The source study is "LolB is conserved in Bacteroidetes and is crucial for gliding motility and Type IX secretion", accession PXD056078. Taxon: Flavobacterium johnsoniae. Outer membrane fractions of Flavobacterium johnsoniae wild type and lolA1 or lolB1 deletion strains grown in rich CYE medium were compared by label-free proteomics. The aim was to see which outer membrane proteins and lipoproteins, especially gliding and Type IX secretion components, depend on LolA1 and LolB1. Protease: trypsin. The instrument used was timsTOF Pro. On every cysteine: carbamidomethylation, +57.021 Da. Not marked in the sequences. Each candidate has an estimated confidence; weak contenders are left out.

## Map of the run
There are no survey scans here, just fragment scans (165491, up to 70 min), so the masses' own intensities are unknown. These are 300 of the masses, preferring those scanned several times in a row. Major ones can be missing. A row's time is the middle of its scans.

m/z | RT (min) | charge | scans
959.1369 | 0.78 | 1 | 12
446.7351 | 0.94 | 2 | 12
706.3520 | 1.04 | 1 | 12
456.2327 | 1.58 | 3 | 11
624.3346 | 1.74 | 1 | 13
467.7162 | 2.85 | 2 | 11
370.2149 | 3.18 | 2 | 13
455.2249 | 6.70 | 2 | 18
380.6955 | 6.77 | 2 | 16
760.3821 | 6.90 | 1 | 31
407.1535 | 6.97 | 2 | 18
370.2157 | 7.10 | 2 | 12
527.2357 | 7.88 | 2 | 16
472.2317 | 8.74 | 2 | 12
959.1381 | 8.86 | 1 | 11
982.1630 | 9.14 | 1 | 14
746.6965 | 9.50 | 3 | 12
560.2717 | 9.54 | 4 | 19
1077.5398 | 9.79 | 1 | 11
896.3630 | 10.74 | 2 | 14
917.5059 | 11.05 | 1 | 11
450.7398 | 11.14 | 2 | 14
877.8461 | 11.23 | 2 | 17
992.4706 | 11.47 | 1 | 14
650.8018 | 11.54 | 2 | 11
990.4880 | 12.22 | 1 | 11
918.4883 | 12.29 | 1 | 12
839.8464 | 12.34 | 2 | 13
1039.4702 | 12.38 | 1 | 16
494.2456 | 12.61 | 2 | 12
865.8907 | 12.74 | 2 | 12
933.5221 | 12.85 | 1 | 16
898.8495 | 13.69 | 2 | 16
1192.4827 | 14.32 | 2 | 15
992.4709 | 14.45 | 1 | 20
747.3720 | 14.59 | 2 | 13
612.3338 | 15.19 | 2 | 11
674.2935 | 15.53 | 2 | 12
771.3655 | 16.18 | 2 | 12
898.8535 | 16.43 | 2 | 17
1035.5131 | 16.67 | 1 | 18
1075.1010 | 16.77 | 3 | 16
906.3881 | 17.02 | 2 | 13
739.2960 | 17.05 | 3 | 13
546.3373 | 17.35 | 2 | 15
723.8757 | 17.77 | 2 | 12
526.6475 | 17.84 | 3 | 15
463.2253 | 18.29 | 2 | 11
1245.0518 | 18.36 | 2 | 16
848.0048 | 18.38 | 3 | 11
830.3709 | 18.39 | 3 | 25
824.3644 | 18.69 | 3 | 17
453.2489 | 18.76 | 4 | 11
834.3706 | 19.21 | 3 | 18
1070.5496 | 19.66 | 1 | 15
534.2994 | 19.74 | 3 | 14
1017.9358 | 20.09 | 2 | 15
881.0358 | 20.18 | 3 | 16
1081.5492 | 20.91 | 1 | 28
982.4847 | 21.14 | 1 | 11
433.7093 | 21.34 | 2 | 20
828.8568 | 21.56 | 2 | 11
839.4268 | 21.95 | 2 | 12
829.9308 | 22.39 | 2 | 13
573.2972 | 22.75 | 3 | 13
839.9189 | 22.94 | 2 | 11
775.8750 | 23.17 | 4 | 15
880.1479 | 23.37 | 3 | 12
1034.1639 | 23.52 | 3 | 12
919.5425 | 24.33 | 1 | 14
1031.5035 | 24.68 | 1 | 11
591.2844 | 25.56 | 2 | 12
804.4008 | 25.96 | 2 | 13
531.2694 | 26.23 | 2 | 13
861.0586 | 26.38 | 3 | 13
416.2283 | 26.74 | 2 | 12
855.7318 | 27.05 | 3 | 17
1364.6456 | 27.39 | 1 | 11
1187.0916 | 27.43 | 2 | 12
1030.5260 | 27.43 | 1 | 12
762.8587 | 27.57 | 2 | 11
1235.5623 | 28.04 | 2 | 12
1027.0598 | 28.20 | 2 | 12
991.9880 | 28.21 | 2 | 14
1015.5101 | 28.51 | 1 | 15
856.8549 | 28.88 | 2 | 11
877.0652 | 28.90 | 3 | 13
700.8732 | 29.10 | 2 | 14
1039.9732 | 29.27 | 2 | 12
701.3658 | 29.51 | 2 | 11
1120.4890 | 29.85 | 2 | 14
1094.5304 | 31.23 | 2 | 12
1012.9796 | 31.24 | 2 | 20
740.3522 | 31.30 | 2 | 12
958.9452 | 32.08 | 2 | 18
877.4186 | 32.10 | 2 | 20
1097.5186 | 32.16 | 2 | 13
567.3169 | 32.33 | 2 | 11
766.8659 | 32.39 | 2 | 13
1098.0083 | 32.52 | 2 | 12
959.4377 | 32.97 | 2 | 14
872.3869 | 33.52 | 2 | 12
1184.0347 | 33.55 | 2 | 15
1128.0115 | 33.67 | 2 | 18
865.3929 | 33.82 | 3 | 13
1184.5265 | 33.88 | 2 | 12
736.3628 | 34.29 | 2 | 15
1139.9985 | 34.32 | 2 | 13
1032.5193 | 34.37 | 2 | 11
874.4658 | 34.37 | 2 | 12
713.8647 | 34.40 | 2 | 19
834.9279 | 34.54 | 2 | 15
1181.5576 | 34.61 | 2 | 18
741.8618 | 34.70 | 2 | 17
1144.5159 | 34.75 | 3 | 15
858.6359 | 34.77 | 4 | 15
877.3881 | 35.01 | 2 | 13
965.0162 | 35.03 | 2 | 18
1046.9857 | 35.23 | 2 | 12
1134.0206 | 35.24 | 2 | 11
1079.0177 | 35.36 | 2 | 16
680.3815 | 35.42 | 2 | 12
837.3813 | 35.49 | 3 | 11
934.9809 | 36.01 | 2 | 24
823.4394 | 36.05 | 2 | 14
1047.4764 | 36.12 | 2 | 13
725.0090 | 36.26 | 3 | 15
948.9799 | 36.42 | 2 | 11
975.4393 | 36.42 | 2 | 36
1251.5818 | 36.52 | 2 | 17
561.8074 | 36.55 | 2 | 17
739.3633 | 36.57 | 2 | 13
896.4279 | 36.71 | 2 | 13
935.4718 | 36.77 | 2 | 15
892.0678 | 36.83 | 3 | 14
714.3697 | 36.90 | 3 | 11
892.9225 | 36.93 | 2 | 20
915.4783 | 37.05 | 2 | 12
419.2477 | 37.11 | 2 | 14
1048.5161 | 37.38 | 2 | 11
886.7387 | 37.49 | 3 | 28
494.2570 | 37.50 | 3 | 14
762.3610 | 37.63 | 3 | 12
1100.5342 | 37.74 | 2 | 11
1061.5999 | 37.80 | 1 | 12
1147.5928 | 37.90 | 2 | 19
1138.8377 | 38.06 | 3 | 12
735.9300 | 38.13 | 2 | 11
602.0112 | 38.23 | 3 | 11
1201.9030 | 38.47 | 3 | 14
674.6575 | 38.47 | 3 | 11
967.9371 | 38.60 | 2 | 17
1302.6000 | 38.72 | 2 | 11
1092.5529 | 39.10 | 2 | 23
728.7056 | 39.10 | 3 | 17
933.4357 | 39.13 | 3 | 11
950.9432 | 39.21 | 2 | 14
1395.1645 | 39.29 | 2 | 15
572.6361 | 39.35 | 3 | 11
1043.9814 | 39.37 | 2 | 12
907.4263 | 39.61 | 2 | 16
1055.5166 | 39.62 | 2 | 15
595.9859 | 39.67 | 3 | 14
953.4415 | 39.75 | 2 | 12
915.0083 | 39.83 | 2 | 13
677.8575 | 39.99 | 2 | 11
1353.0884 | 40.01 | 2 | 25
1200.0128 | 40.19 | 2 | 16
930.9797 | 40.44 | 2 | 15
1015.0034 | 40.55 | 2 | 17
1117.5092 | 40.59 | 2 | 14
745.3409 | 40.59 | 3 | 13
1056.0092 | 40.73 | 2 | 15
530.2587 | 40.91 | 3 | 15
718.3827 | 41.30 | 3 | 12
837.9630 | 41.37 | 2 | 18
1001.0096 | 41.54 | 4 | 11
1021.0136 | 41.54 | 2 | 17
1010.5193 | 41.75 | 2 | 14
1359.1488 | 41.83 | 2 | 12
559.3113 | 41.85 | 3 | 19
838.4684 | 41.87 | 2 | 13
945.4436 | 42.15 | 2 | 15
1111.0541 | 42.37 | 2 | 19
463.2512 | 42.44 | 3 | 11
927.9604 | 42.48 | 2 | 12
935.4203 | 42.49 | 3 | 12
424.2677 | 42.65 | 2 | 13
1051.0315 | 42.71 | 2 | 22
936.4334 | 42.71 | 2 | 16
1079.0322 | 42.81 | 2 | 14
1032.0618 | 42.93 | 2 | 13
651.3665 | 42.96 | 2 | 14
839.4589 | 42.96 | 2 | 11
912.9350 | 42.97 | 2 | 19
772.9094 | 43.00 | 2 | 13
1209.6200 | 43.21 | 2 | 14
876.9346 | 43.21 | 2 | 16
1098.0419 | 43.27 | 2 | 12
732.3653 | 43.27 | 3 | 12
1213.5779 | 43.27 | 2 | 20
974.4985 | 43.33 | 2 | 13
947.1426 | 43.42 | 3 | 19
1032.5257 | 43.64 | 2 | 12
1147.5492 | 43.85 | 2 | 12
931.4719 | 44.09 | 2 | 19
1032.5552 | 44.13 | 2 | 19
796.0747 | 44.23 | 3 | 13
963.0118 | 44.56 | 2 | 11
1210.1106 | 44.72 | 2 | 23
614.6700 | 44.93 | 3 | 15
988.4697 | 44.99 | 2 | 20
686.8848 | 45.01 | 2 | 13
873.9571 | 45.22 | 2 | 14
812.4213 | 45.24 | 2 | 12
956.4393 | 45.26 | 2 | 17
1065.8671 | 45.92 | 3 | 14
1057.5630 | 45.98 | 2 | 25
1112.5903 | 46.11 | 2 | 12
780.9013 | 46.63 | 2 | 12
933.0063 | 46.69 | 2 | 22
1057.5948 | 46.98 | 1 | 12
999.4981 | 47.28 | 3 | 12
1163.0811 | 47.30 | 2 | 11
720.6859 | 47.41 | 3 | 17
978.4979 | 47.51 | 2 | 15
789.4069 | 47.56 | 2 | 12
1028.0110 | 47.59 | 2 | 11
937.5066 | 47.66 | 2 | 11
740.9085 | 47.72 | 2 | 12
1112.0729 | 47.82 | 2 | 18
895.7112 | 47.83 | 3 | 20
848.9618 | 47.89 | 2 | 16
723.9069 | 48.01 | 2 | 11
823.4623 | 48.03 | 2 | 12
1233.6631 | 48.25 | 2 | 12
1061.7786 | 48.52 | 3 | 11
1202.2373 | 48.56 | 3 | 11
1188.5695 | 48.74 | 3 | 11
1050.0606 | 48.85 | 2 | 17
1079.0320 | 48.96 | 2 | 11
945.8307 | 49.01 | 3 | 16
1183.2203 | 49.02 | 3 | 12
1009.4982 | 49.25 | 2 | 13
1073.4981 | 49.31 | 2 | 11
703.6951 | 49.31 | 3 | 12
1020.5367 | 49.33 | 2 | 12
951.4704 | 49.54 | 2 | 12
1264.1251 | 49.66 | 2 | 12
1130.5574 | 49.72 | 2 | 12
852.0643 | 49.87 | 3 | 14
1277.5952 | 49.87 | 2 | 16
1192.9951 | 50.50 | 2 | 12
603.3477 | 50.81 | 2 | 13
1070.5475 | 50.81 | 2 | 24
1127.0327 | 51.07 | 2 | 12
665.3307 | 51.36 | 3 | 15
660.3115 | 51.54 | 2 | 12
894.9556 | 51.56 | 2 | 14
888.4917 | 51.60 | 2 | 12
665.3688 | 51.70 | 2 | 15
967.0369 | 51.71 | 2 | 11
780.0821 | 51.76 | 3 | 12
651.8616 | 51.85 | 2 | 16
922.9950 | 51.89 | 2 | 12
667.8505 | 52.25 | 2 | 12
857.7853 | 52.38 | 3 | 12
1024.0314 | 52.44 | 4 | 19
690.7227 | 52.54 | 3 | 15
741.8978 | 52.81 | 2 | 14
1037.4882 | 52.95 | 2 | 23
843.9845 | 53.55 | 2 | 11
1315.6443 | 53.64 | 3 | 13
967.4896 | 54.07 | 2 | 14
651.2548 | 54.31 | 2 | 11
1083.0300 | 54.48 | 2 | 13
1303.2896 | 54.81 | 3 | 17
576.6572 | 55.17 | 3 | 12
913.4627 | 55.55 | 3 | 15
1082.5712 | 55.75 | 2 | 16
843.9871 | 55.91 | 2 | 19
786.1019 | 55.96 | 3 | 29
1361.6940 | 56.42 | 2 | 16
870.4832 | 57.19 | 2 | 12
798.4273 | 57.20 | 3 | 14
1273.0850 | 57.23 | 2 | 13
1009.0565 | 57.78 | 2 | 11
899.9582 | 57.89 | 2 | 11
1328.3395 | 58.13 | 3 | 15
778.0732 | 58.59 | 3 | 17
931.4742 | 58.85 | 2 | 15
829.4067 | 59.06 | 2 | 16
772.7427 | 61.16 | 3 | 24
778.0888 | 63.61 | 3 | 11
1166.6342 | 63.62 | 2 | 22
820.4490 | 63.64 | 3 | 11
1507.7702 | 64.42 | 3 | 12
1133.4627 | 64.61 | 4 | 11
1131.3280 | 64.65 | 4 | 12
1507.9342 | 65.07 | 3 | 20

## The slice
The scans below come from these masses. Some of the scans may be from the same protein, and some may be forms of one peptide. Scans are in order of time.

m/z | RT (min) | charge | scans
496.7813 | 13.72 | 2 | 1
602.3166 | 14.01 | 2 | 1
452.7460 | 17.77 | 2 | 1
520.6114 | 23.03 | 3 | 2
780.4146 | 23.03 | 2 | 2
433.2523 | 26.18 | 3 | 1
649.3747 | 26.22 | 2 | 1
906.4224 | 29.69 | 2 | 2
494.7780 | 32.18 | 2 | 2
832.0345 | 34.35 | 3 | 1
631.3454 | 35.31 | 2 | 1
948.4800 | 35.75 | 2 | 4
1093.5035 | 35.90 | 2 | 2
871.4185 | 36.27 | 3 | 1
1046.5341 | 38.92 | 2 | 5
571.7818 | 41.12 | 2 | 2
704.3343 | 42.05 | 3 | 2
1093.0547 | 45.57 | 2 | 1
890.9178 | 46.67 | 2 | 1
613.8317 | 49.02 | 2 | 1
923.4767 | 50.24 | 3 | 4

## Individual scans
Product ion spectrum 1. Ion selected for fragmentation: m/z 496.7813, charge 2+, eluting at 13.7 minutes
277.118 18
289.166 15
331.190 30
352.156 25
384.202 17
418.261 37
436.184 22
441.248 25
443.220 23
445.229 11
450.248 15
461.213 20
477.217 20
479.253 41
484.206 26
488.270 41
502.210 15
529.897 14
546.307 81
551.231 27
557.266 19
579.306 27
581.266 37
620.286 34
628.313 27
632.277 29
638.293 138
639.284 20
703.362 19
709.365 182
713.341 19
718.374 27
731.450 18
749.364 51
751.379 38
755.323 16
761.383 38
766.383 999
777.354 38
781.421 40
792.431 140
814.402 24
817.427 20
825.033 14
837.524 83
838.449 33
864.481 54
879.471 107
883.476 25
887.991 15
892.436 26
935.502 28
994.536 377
Possible sequences:
1. LIGYENRK | 95%
Fragment assignments:
mz,ion
546.31,y4
709.37,y5
766.38,y6
879.47,y7
749.36,y6-NH3
488.27,precursor-NH3(2+)

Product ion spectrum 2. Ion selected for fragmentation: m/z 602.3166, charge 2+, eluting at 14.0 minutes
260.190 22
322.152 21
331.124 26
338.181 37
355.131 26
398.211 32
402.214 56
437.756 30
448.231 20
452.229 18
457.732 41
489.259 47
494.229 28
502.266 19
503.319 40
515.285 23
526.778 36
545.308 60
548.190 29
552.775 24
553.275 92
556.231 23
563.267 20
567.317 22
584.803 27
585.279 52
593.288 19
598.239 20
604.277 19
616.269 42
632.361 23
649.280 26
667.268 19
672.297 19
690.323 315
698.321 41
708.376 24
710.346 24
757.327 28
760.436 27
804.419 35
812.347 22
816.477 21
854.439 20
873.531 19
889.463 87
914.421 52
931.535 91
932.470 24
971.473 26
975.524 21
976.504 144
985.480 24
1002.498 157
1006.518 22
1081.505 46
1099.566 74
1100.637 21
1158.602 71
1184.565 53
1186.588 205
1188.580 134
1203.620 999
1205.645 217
Possible sequences:
1. NLSEQELDKK | 90%
Fragment assignments:
mz,ion
503.32,y4
632.36,y5
889.46,y7
976.50,y8
1203.62,precursor

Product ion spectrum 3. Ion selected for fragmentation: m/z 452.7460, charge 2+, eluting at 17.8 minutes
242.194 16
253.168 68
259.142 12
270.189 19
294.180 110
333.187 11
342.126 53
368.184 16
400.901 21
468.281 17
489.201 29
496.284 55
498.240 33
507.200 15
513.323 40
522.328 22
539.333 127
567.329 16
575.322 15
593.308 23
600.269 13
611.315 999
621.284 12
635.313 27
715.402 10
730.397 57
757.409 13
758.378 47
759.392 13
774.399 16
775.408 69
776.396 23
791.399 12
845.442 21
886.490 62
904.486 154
Possible sequences:
1. LRPEDFK | 95%
Fragment assignments:
mz,ion
294.18,y2
791.40,y6
270.19,b2
496.28,b4
611.32,b5
758.38,b6
253.17,b2-NH3
593.31,b5-H2O
242.19,a2
904.49,precursor
342.13,PED internal

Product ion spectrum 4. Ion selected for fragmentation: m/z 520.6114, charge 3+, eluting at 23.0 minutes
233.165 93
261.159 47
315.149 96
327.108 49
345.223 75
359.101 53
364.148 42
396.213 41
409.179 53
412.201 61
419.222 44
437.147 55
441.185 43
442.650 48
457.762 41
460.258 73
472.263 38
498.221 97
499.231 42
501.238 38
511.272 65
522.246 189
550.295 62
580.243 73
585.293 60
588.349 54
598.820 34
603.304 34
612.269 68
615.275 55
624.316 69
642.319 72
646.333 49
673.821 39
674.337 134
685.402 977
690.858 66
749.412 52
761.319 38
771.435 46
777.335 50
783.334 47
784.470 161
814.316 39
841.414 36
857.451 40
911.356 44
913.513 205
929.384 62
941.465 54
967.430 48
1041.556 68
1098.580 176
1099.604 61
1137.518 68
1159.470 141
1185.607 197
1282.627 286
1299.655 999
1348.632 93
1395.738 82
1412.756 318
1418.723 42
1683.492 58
Possible sequences:
1. FLNSGQEVPKDAVR | 99%
Fragment assignments:
mz,ion
345.22,y3
460.26,y4
588.35,y5
685.40,y6
784.47,y7
913.51,y8
1041.56,y9
1098.58,y10
1185.61,y11
1299.66,y12
1412.76,y13
261.16,b2
1282.63,y12-NH3
1395.74,y13-NH3
501.24,b5-H2O
233.17,a2

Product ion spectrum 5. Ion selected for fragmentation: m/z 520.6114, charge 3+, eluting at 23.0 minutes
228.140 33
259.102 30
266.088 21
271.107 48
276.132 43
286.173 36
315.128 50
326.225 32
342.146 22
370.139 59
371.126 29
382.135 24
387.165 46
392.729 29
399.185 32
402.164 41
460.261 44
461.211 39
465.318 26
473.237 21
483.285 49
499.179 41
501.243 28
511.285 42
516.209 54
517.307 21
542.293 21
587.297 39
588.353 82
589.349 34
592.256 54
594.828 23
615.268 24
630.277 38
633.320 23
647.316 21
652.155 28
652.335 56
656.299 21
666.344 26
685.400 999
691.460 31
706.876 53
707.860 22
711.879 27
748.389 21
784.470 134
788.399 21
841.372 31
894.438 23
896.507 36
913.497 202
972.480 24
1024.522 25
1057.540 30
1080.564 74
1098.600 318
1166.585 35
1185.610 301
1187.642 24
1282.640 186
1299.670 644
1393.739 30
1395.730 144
Same precursor as scan 4 and at about the same time. Shared peaks include scan 4's y5, y6, y7, y8, y10, y11 and y12.
Possible sequences:
1. FLNSGQEVPKDAVR | 99%
Fragment assignments:
mz,ion
588.35,y5
685.40,y6
784.47,y7
913.50,y8
1098.60,y10
1185.61,y11
1299.67,y12
706.88,y13(2+)
647.32,b6
972.48,b9
1024.52,y9-NH3
1080.56,y10-H2O
1282.64,y12-NH3
1395.73,y13-NH3
501.24,b5-H2O
630.28,b6-NH3
259.10,NSG internal
315.13,GQE internal
387.17,NSGQ internal
402.16,SGQE internal
511.29,PKDAV internal

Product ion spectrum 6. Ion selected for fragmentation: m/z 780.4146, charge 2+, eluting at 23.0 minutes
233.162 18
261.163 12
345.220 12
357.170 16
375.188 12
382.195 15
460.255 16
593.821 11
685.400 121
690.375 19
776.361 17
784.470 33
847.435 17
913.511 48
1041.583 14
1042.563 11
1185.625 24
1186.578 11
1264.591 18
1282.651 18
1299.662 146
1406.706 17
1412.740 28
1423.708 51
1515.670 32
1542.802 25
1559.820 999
The same neutral mass as scan 4, at another charge and at about the same time. Shared peaks include scan 4's y3, y4, y6, y7, y8, y11, y12 and y13.
Possible sequences:
1. FLNSGQEVPKDAVR | 99%
Fragment assignments:
mz,ion
345.22,y3
460.26,y4
685.40,y6
784.47,y7
913.51,y8
1041.58,y9
1185.63,y11
1299.66,y12
1412.74,y13
261.16,b2
776.36,b7
1282.65,y12-NH3
233.16,a2
1559.82,precursor

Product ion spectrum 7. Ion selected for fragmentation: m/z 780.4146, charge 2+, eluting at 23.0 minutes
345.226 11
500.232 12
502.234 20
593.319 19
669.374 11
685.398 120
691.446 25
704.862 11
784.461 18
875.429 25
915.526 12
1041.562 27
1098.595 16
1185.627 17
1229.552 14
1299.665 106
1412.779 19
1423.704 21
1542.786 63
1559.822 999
The same precursor as scan 6 and at about the same time. Shared peaks include that scan's y3, y6, y7, y9, y11 and y12.
Possible sequences:
1. FLNSGQEVPKDAVR | 99%
Fragment assignments:
mz,ion
345.23,y3
685.40,y6
784.46,y7
1041.56,y9
1098.60,y10
1185.63,y11
593.32,y11(2+)
1299.67,y12
875.43,b8
502.23,b5-NH3
1559.82,precursor

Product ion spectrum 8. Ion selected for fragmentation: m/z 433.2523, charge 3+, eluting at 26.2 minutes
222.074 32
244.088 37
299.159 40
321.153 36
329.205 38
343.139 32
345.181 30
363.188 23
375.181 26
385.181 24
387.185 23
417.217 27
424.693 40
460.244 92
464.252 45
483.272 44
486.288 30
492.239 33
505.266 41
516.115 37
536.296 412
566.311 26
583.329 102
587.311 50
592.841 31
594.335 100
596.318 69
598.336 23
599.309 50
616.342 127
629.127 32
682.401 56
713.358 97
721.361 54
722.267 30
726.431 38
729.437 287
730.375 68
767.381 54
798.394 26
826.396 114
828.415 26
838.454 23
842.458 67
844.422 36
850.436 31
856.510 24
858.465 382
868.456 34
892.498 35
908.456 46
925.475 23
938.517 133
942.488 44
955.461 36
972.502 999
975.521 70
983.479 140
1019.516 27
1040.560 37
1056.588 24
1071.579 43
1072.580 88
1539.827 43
Possible sequences:
1. ILVNELRPTDK | 99%
Fragment assignments:
mz,ion
363.19,y3
460.24,y4
616.34,y5
729.44,y6
858.47,y7
972.50,y8
1071.58,y9
536.30,y9(2+)
592.84,y10(2+)
682.40,b6
345.18,y3-H2O
598.34,y5-H2O
599.31,y5-NH3

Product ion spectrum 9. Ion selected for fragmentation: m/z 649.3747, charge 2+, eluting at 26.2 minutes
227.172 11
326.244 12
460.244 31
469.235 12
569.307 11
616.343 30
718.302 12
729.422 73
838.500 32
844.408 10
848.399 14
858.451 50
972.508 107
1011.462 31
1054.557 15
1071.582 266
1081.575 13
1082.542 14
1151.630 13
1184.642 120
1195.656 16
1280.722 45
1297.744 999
Same neutral mass as scan 8, at another charge and at about the same time. Recurring here: that scan's y4, y5, y6, y7, y8 and y9.
Possible sequences:
1. ILVNELRPTDK | 99%
Fragment assignments:
mz,ion
460.24,y4
616.34,y5
729.42,y6
858.45,y7
972.51,y8
1071.58,y9
1184.64,y10
227.17,b2
326.24,b3
838.50,b7
1151.63,b10
1054.56,y9-NH3
1297.74,precursor

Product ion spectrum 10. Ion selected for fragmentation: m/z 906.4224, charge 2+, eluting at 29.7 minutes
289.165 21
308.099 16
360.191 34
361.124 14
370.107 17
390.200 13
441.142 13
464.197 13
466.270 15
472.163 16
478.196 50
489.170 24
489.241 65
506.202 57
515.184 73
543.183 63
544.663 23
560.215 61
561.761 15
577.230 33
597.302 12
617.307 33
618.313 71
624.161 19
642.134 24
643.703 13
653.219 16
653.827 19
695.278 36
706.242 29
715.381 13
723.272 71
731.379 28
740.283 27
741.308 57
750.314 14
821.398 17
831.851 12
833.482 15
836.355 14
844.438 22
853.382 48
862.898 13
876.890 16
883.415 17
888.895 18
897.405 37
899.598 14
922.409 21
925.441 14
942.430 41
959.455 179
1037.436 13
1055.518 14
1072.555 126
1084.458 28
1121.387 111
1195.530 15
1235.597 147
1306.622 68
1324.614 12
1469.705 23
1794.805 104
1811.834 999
Possible sequences:
1. GNGNYAYIDNIQEANR | 99%
Fragment assignments:
mz,ion
289.17,y2
489.24,y4
617.31,y5
844.44,y7
959.46,y8
1072.56,y9
1235.60,y10
618.31,y10(2+)
1306.62,y11
653.83,y11(2+)
1469.71,y12
506.20,b5
577.23,b6
853.38,b8
1195.53,b11
942.43,y8-NH3
1055.52,y9-NH3
489.17,b5-NH3
560.22,b6-NH3
723.27,b7-NH3
836.36,b8-NH3
897.41,precursor-H2O(2+)
1811.83,precursor

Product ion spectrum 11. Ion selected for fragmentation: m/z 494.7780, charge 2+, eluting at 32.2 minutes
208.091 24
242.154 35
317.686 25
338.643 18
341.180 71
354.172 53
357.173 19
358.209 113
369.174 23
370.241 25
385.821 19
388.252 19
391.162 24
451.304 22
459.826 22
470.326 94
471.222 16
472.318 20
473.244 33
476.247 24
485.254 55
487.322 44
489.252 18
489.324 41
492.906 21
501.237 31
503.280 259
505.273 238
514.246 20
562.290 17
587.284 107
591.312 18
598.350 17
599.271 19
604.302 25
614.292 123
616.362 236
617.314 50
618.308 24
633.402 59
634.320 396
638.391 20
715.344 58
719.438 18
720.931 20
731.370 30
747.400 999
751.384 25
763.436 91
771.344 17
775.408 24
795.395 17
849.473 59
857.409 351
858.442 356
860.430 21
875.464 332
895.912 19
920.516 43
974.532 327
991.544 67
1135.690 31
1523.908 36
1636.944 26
Possible sequences:
1. IQIEFNPK | 99%
Fragment assignments:
mz,ion
358.21,y3
505.27,y4
634.32,y5
747.40,y6
875.46,y7
242.15,b2
341.18,y3-NH3
858.44,y7-NH3
391.16,EFN internal

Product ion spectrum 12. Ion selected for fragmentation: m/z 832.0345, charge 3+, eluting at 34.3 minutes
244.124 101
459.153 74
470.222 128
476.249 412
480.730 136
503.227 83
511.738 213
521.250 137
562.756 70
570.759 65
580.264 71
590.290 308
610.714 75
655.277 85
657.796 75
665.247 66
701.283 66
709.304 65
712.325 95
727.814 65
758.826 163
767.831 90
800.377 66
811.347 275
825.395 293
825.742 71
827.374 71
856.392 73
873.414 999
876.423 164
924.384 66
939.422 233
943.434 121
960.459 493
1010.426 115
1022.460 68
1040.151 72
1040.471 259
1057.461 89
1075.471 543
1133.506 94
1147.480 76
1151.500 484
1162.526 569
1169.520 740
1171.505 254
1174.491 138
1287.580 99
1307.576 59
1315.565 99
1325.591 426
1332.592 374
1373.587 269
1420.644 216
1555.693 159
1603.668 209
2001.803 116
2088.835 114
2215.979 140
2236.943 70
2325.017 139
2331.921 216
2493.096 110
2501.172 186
Possible sequences:
1. NEHPFSINTEYSDSPWNSQNK | 99%
Fragment assignments:
mz,ion
476.25,y4
590.29,y5
873.41,y7
960.46,y8
480.73,y8(2+)
1075.47,y9
1162.53,y10
1325.59,y11
727.81,y12(2+)
1555.69,y13
1057.46,y18(2+)
825.40,b7
939.42,b8
470.22,b8(2+)
1040.47,b9
1169.52,b10
1332.59,b11
767.83,b13(2+)
811.35,b14(2+)
1174.49,b20(2+)
856.39,y7-NH3
943.43,y8-NH3
1307.58,y11-H2O
1022.46,b9-H2O
511.74,b9-H2O(2+)
1151.50,b10-H2O
1315.57,b11-NH3
657.80,b11-H2O(2+)
758.83,b13-H2O(2+)
1603.67,b14-H2O
2001.80,b17-NH3
2088.84,b18-NH3

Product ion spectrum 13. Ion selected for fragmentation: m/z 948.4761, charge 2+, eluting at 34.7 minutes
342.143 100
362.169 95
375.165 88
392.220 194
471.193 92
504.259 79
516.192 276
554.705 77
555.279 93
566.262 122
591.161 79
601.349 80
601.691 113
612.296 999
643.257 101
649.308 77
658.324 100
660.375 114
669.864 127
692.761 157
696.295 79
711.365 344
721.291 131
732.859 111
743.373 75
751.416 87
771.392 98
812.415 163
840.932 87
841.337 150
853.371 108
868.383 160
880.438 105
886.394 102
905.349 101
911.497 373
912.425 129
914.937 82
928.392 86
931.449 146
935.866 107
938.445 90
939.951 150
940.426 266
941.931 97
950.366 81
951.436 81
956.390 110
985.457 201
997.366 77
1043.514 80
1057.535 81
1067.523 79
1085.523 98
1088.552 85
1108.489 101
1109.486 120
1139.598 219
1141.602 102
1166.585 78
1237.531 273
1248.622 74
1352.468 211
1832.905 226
Possible sequences:
1. ESGNQLQEVVTVGYGTSK | 90%
Fragment assignments:
mz,ion
392.22,y4
555.28,y5
612.30,y6
711.37,y7
812.42,y8
911.50,y9
1139.60,y11
886.39,b8
985.46,b9
868.38,b8-H2O
939.95,precursor-NH3(2+)

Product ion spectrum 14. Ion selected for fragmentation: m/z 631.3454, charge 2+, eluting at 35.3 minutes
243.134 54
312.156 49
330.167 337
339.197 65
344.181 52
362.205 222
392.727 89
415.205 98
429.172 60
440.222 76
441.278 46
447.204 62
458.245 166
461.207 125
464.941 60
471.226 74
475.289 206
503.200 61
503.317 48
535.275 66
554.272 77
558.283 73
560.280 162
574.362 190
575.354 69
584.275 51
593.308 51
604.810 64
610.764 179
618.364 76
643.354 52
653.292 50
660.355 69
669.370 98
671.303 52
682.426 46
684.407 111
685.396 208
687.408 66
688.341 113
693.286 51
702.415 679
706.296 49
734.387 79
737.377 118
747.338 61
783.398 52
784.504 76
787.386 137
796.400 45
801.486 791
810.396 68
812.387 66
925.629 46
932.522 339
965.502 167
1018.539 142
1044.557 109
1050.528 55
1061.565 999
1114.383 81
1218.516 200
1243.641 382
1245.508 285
Possible sequences:
1. SIEMVQVINTK | 99%
Fragment assignments:
mz,ion
362.21,y3
475.29,y4
574.36,y5
702.42,y6
801.49,y7
932.52,y8
1061.57,y9
330.17,b3
461.21,b4
560.28,b5
688.34,b6
684.41,y6-H2O
685.40,y6-NH3
392.73,y7-NH3(2+)
1044.56,y9-NH3
312.16,b3-H2O
671.30,b6-NH3
243.13,IE internal
458.25,MVQV internal

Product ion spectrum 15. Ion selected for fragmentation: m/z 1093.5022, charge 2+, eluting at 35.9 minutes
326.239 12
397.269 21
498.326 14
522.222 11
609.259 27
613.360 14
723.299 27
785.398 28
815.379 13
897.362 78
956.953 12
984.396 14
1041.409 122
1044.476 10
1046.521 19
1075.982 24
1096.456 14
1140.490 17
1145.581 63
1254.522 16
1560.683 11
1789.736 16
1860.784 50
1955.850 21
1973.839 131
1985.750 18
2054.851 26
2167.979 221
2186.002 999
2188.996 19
Possible sequences:
1. VILATDGDFNVGSSSNSDMEK | 99%
Fragment assignments:
mz,ion
522.22,y4
609.26,y5
723.30,y6
897.36,y8
984.40,y9
1041.41,y10
1140.49,y11
1254.52,y12
1789.74,y17
1860.78,y18
1973.84,y19
326.24,b3
498.33,b5
613.36,b6
785.40,b8
1046.52,b10
1145.58,b11
1955.85,y19-H2O
2186.00,precursor

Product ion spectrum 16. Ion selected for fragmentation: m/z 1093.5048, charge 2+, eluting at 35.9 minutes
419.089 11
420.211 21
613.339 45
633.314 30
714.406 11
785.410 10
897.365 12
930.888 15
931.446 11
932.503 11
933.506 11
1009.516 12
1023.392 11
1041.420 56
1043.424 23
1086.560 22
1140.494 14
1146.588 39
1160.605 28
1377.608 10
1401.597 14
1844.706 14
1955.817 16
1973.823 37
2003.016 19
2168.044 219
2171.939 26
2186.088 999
Same precursor as scan 15 and at about the same time. Recurring here: scan 15's b8, y8, y10, y11 and y19.
Possible sequences:
1. VILATDGDFNVGSSSNSDMEK | 90%
Fragment assignments:
mz,ion
897.37,y8
1041.42,y10
1140.49,y11
1401.60,y13
930.89,y18(2+)
1973.82,y19
785.41,b8
1023.39,y10-H2O
1955.82,y19-H2O

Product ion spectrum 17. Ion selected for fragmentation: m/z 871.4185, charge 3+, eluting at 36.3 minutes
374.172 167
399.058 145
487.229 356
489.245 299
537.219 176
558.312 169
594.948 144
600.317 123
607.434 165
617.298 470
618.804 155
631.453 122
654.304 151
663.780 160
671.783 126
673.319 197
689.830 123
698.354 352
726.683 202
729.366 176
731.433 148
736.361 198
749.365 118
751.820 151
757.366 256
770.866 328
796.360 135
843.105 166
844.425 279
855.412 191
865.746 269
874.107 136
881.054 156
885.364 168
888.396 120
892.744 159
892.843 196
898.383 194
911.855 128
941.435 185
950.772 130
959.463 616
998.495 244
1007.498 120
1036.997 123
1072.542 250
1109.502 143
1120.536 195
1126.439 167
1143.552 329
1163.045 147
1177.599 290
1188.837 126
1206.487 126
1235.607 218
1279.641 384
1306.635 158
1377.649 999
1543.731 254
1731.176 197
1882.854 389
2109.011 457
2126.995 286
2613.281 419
Relative to scan 10, this peptide measures about 800.40 Da heavier. Shared peaks include that scan's y4, y5, y7, y8, y9 and y10. Moved by the same mass: that scan's b6 to 1377.65 (b13 here).
Possible sequences:
1. MEILADKGNGNYAYIDNIQEANR | 99%
Fragment assignments:
mz,ion
489.25,y4
617.30,y5
844.43,y7
959.46,y8
1072.54,y9
1235.61,y10
374.17,b3
673.32,b6
1143.55,b11
1306.64,b12
1377.65,b13
770.87,b14(2+)
1882.85,b17
998.50,b18(2+)
941.44,y8-H2O
865.75,precursor-NH3(3+)

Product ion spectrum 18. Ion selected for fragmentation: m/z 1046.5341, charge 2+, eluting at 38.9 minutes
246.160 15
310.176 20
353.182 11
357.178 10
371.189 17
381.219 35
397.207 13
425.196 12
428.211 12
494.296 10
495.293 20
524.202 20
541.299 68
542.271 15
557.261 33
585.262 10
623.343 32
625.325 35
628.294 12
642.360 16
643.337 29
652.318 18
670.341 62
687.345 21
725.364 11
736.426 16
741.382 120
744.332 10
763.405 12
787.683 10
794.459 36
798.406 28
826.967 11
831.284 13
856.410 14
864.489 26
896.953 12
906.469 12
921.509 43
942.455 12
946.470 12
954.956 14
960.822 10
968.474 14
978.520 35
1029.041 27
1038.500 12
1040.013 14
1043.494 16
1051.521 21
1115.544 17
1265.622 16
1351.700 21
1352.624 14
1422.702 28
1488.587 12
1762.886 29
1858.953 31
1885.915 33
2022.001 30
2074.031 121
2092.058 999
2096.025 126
Possible sequences:
1. ALDQLEAGGSTAGGAGIELAYK | 99%
Fragment assignments:
mz,ion
310.18,y2
381.22,y3
494.30,y4
623.34,y5
736.43,y6
864.49,y8
921.51,y9
978.52,y10
1351.70,y15
1422.70,y16
896.95,y19(2+)
428.21,b4
541.30,b5
670.34,b6
741.38,b7
798.41,b8
942.46,b10
1043.49,b11
652.32,b6-H2O
2092.06,precursor
357.18,LDQ internal

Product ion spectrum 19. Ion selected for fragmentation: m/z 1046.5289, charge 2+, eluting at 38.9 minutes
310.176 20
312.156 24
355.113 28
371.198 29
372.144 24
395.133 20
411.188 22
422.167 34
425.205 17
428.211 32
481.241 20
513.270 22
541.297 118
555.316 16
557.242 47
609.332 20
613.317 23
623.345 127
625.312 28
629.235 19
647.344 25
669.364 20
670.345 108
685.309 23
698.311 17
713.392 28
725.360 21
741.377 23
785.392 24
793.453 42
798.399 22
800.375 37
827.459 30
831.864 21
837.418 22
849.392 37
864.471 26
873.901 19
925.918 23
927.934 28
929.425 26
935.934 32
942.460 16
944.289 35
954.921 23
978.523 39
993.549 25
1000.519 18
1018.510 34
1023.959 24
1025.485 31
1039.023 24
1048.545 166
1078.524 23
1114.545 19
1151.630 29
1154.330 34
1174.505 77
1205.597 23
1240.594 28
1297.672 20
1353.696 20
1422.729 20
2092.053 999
The same precursor as scan 18 and at about the same time. Recurring here: that scan's b7, b8, b10, y2, y5, y8, y10 and y16.
Possible sequences:
1. ALDQLEAGGSTAGGAGIELAYK | 99%
Fragment assignments:
mz,ion
310.18,y2
623.35,y5
793.45,y7
864.47,y8
978.52,y10
1422.73,y16
428.21,b4
541.30,b5
670.35,b6
741.38,b7
798.40,b8
942.46,b10
1114.55,b12
411.19,b4-NH3
837.42,b9-H2O
1025.49,b11-H2O
2092.05,precursor

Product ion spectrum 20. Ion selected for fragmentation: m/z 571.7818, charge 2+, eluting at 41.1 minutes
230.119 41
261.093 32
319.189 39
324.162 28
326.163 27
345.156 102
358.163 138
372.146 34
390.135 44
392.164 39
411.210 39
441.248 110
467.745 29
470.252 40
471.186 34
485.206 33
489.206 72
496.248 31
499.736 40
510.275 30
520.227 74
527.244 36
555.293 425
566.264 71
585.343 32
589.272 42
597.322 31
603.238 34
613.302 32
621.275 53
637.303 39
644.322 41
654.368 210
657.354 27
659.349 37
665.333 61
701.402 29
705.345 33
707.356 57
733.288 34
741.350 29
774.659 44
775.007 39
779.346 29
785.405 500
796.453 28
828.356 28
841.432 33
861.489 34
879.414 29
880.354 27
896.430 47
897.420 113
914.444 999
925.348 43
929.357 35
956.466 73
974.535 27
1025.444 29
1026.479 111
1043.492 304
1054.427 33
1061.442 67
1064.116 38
Possible sequences:
1. VEEMVNFFK | 99%
Fragment assignments:
mz,ion
441.25,y3
555.29,y4
654.37,y5
785.41,y6
914.44,y7
1043.49,y8
358.16,b3
489.21,b4
896.43,y7-H2O
897.42,y7-NH3
1026.48,y8-NH3
471.19,b4-H2O
261.09,EM internal
390.14,EEM internal

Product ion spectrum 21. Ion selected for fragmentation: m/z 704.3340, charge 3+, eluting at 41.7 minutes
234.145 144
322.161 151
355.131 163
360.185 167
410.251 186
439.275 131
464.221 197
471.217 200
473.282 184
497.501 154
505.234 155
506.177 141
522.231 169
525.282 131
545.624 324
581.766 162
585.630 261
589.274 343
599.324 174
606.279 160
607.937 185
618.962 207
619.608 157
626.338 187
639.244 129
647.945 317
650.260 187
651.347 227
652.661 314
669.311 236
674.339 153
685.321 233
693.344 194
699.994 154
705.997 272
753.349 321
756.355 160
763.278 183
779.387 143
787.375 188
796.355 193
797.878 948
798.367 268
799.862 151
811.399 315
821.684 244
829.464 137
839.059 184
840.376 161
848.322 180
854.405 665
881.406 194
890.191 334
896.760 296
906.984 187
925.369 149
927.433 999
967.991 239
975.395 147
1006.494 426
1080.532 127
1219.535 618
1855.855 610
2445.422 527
Possible sequences:
1. TGVFLTCLGYGMGNYKDSK | 85%
Fragment assignments:
mz,ion
234.15,y2
811.40,y7
581.77,y10(2+)
1219.54,y11
927.43,y16(2+)
779.39,b7

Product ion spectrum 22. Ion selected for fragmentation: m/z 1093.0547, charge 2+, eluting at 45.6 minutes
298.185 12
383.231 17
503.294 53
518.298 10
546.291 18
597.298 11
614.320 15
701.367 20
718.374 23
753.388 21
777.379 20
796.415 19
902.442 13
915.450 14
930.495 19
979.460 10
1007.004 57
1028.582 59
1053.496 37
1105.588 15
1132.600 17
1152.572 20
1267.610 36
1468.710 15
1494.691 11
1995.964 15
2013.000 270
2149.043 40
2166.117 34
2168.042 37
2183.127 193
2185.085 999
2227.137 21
Possible sequences:
1. TAPLSTFSIDVDNASYTNIR | 90%
Fragment assignments:
mz,ion
503.29,y4
753.39,y6
1053.50,y9
1152.57,y10
1267.61,y11
2013.00,y18
1007.00,y18(2+)
383.23,b4
718.37,b7
1132.60,b11
1995.96,y18-NH3
2185.09,precursor
546.29,PLSTF internal

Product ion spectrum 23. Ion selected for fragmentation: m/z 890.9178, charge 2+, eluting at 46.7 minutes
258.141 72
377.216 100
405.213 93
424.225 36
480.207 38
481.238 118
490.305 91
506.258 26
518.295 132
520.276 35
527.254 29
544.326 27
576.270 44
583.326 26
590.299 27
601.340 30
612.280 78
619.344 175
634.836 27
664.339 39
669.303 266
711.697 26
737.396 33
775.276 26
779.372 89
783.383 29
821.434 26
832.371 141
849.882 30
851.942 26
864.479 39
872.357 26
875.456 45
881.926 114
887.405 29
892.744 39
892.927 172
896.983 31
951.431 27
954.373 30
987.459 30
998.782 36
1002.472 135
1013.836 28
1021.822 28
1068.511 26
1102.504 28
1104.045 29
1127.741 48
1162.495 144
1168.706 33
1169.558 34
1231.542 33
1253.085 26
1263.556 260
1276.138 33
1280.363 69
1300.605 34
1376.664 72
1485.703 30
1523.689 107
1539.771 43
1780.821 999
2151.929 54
Possible sequences:
1. TGVFLTCLGYGMGNYK | 99%
Fragment assignments:
mz,ion
424.23,y3
481.24,y4
612.28,y5
669.30,y6
832.37,y7
1002.47,y9
1162.50,y10
1263.56,y11
1523.69,y13
258.14,b3
405.21,b4
518.30,b5
619.34,b6
779.37,b7
1169.56,b11
1300.61,b12
872.36,y8-NH3
601.34,b6-H2O
377.22,a4
490.31,a5
881.93,precursor-H2O(2+)

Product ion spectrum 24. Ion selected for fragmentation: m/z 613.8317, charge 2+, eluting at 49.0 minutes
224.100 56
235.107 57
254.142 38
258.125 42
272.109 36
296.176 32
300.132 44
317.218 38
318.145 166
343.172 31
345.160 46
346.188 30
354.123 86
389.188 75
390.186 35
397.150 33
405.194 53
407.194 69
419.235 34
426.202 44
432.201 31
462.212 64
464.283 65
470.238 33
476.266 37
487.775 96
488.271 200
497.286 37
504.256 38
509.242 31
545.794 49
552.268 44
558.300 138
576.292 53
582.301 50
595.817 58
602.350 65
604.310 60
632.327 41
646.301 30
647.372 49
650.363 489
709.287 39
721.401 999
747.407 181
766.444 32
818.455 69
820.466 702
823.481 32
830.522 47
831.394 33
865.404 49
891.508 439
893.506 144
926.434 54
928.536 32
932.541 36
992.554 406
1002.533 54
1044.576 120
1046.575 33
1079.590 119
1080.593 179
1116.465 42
Possible sequences:
1. FSTAVAWFGLK | 99%
Fragment assignments:
mz,ion
317.22,y3
464.28,y4
650.36,y5
721.40,y6
820.47,y7
891.51,y8
992.55,y9
1079.59,y10
235.11,b2
407.19,b4
487.78,y9-H2O(2+)
488.27,y9-NH3(2+)
318.15,b3-H2O
258.13,AW internal
405.19,AWF internal
462.21,AWFG internal
504.26,VAWF internal

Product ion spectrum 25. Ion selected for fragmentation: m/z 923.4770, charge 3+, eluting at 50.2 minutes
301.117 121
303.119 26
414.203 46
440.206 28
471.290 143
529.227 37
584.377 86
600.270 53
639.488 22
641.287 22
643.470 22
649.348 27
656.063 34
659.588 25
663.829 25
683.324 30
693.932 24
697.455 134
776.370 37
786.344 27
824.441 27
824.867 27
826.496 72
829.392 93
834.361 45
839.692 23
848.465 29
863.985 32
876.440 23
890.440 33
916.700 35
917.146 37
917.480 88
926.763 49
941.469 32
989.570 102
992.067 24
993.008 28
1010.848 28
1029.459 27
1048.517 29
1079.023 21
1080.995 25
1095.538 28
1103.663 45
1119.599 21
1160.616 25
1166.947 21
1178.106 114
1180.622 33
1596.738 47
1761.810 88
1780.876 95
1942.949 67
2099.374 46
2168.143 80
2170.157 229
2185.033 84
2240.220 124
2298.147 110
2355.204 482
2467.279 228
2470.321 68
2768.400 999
Possible sequences:
1. NDAIDAGELGSNHTVTALYEIIPAGVK | 90%
Fragment assignments:
mz,ion
471.29,y5
584.38,y6
697.46,y7
826.50,y8
989.57,y9
992.07,y19(2+)
2240.22,y22
2355.20,y23
1178.11,y23(2+)
301.12,b3
414.20,b4
529.23,b5
600.27,b6
890.44,b18(2+)
1942.95,b19
2185.03,b21
2298.15,b22
824.87,b17-H2O(2+)
1761.81,b18-H2O
917.48,precursor-H2O(3+)

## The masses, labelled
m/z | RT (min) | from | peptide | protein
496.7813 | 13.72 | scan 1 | LIGYENRK | von Willebrand factor, type A (A5F9T1)
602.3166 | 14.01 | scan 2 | NLSEQELDKK | von Willebrand factor, type A (A5F9T1)
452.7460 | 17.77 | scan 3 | LRPEDFK | von Willebrand factor, type A (A5F9T1)
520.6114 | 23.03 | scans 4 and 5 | FLNSGQEVPKDAVR | von Willebrand factor, type A (A5F9T1)
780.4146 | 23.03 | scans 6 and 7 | FLNSGQEVPKDAVR | von Willebrand factor, type A (A5F9T1)
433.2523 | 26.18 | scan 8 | ILVNELRPTDK | von Willebrand factor, type A (A5F9T1)
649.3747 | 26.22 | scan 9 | ILVNELRPTDK | von Willebrand factor, type A (A5F9T1)
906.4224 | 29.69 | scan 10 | GNGNYAYIDNIQEANR | von Willebrand factor, type A (A5F9T1)
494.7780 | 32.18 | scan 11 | IQIEFNPK | von Willebrand factor, type A (A5F9T1)
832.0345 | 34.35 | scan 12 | NEHPFSINTEYSDSPWNSQNK | von Willebrand factor, type A (A5F9T1)
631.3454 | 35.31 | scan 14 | SIEMVQVINTK | von Willebrand factor, type A (A5F9T1)
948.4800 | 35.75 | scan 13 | ESGNQLQEVVTVGYGTSK | von Willebrand factor, type A (A5F9T1)
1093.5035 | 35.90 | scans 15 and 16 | VILATDGDFNVGSSSNSDMEK | von Willebrand factor, type A (A5F9T1)
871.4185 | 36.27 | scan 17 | MEILADKGNGNYAYIDNIQEANR | von Willebrand factor, type A (A5F9T1)
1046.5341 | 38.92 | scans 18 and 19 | ALDQLEAGGSTAGGAGIELAYK | von Willebrand factor, type A (A5F9T1)
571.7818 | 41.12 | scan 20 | VEEMVNFFK | von Willebrand factor, type A (A5F9T1)
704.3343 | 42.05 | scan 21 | TGVFLTCLGYGMGNYKDSK | von Willebrand factor, type A (A5F9T1)
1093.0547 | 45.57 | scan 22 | TAPLSTFSIDVDNASYTNIR | von Willebrand factor, type A (A5F9T1)
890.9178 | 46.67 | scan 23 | TGVFLTCLGYGMGNYK | von Willebrand factor, type A (A5F9T1)
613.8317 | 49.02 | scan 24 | FSTAVAWFGLK | von Willebrand factor, type A (A5F9T1)
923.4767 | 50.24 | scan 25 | NDAIDAGELGSNHTVTALYEIIPAGVK | von Willebrand factor, type A (A5F9T1)

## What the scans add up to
- Scans 1, 2, 3, 4, 5, 6, 7, 8, 9, 10, 11, 12, 13, 14, 15, 16, 17, 18, 19, 20, 21, 22, 23, 24 and 25: 19 peptides of von Willebrand factor, type A (Fjoh_5035, A5F9T1). These scans cover residues 96-113, 218-227, 256-275, 277-299, 307-327, 373-383, 411-432, 446-466, 474-515, 534-541, 548-589, 631-641 and 654-664 of its 709 residues.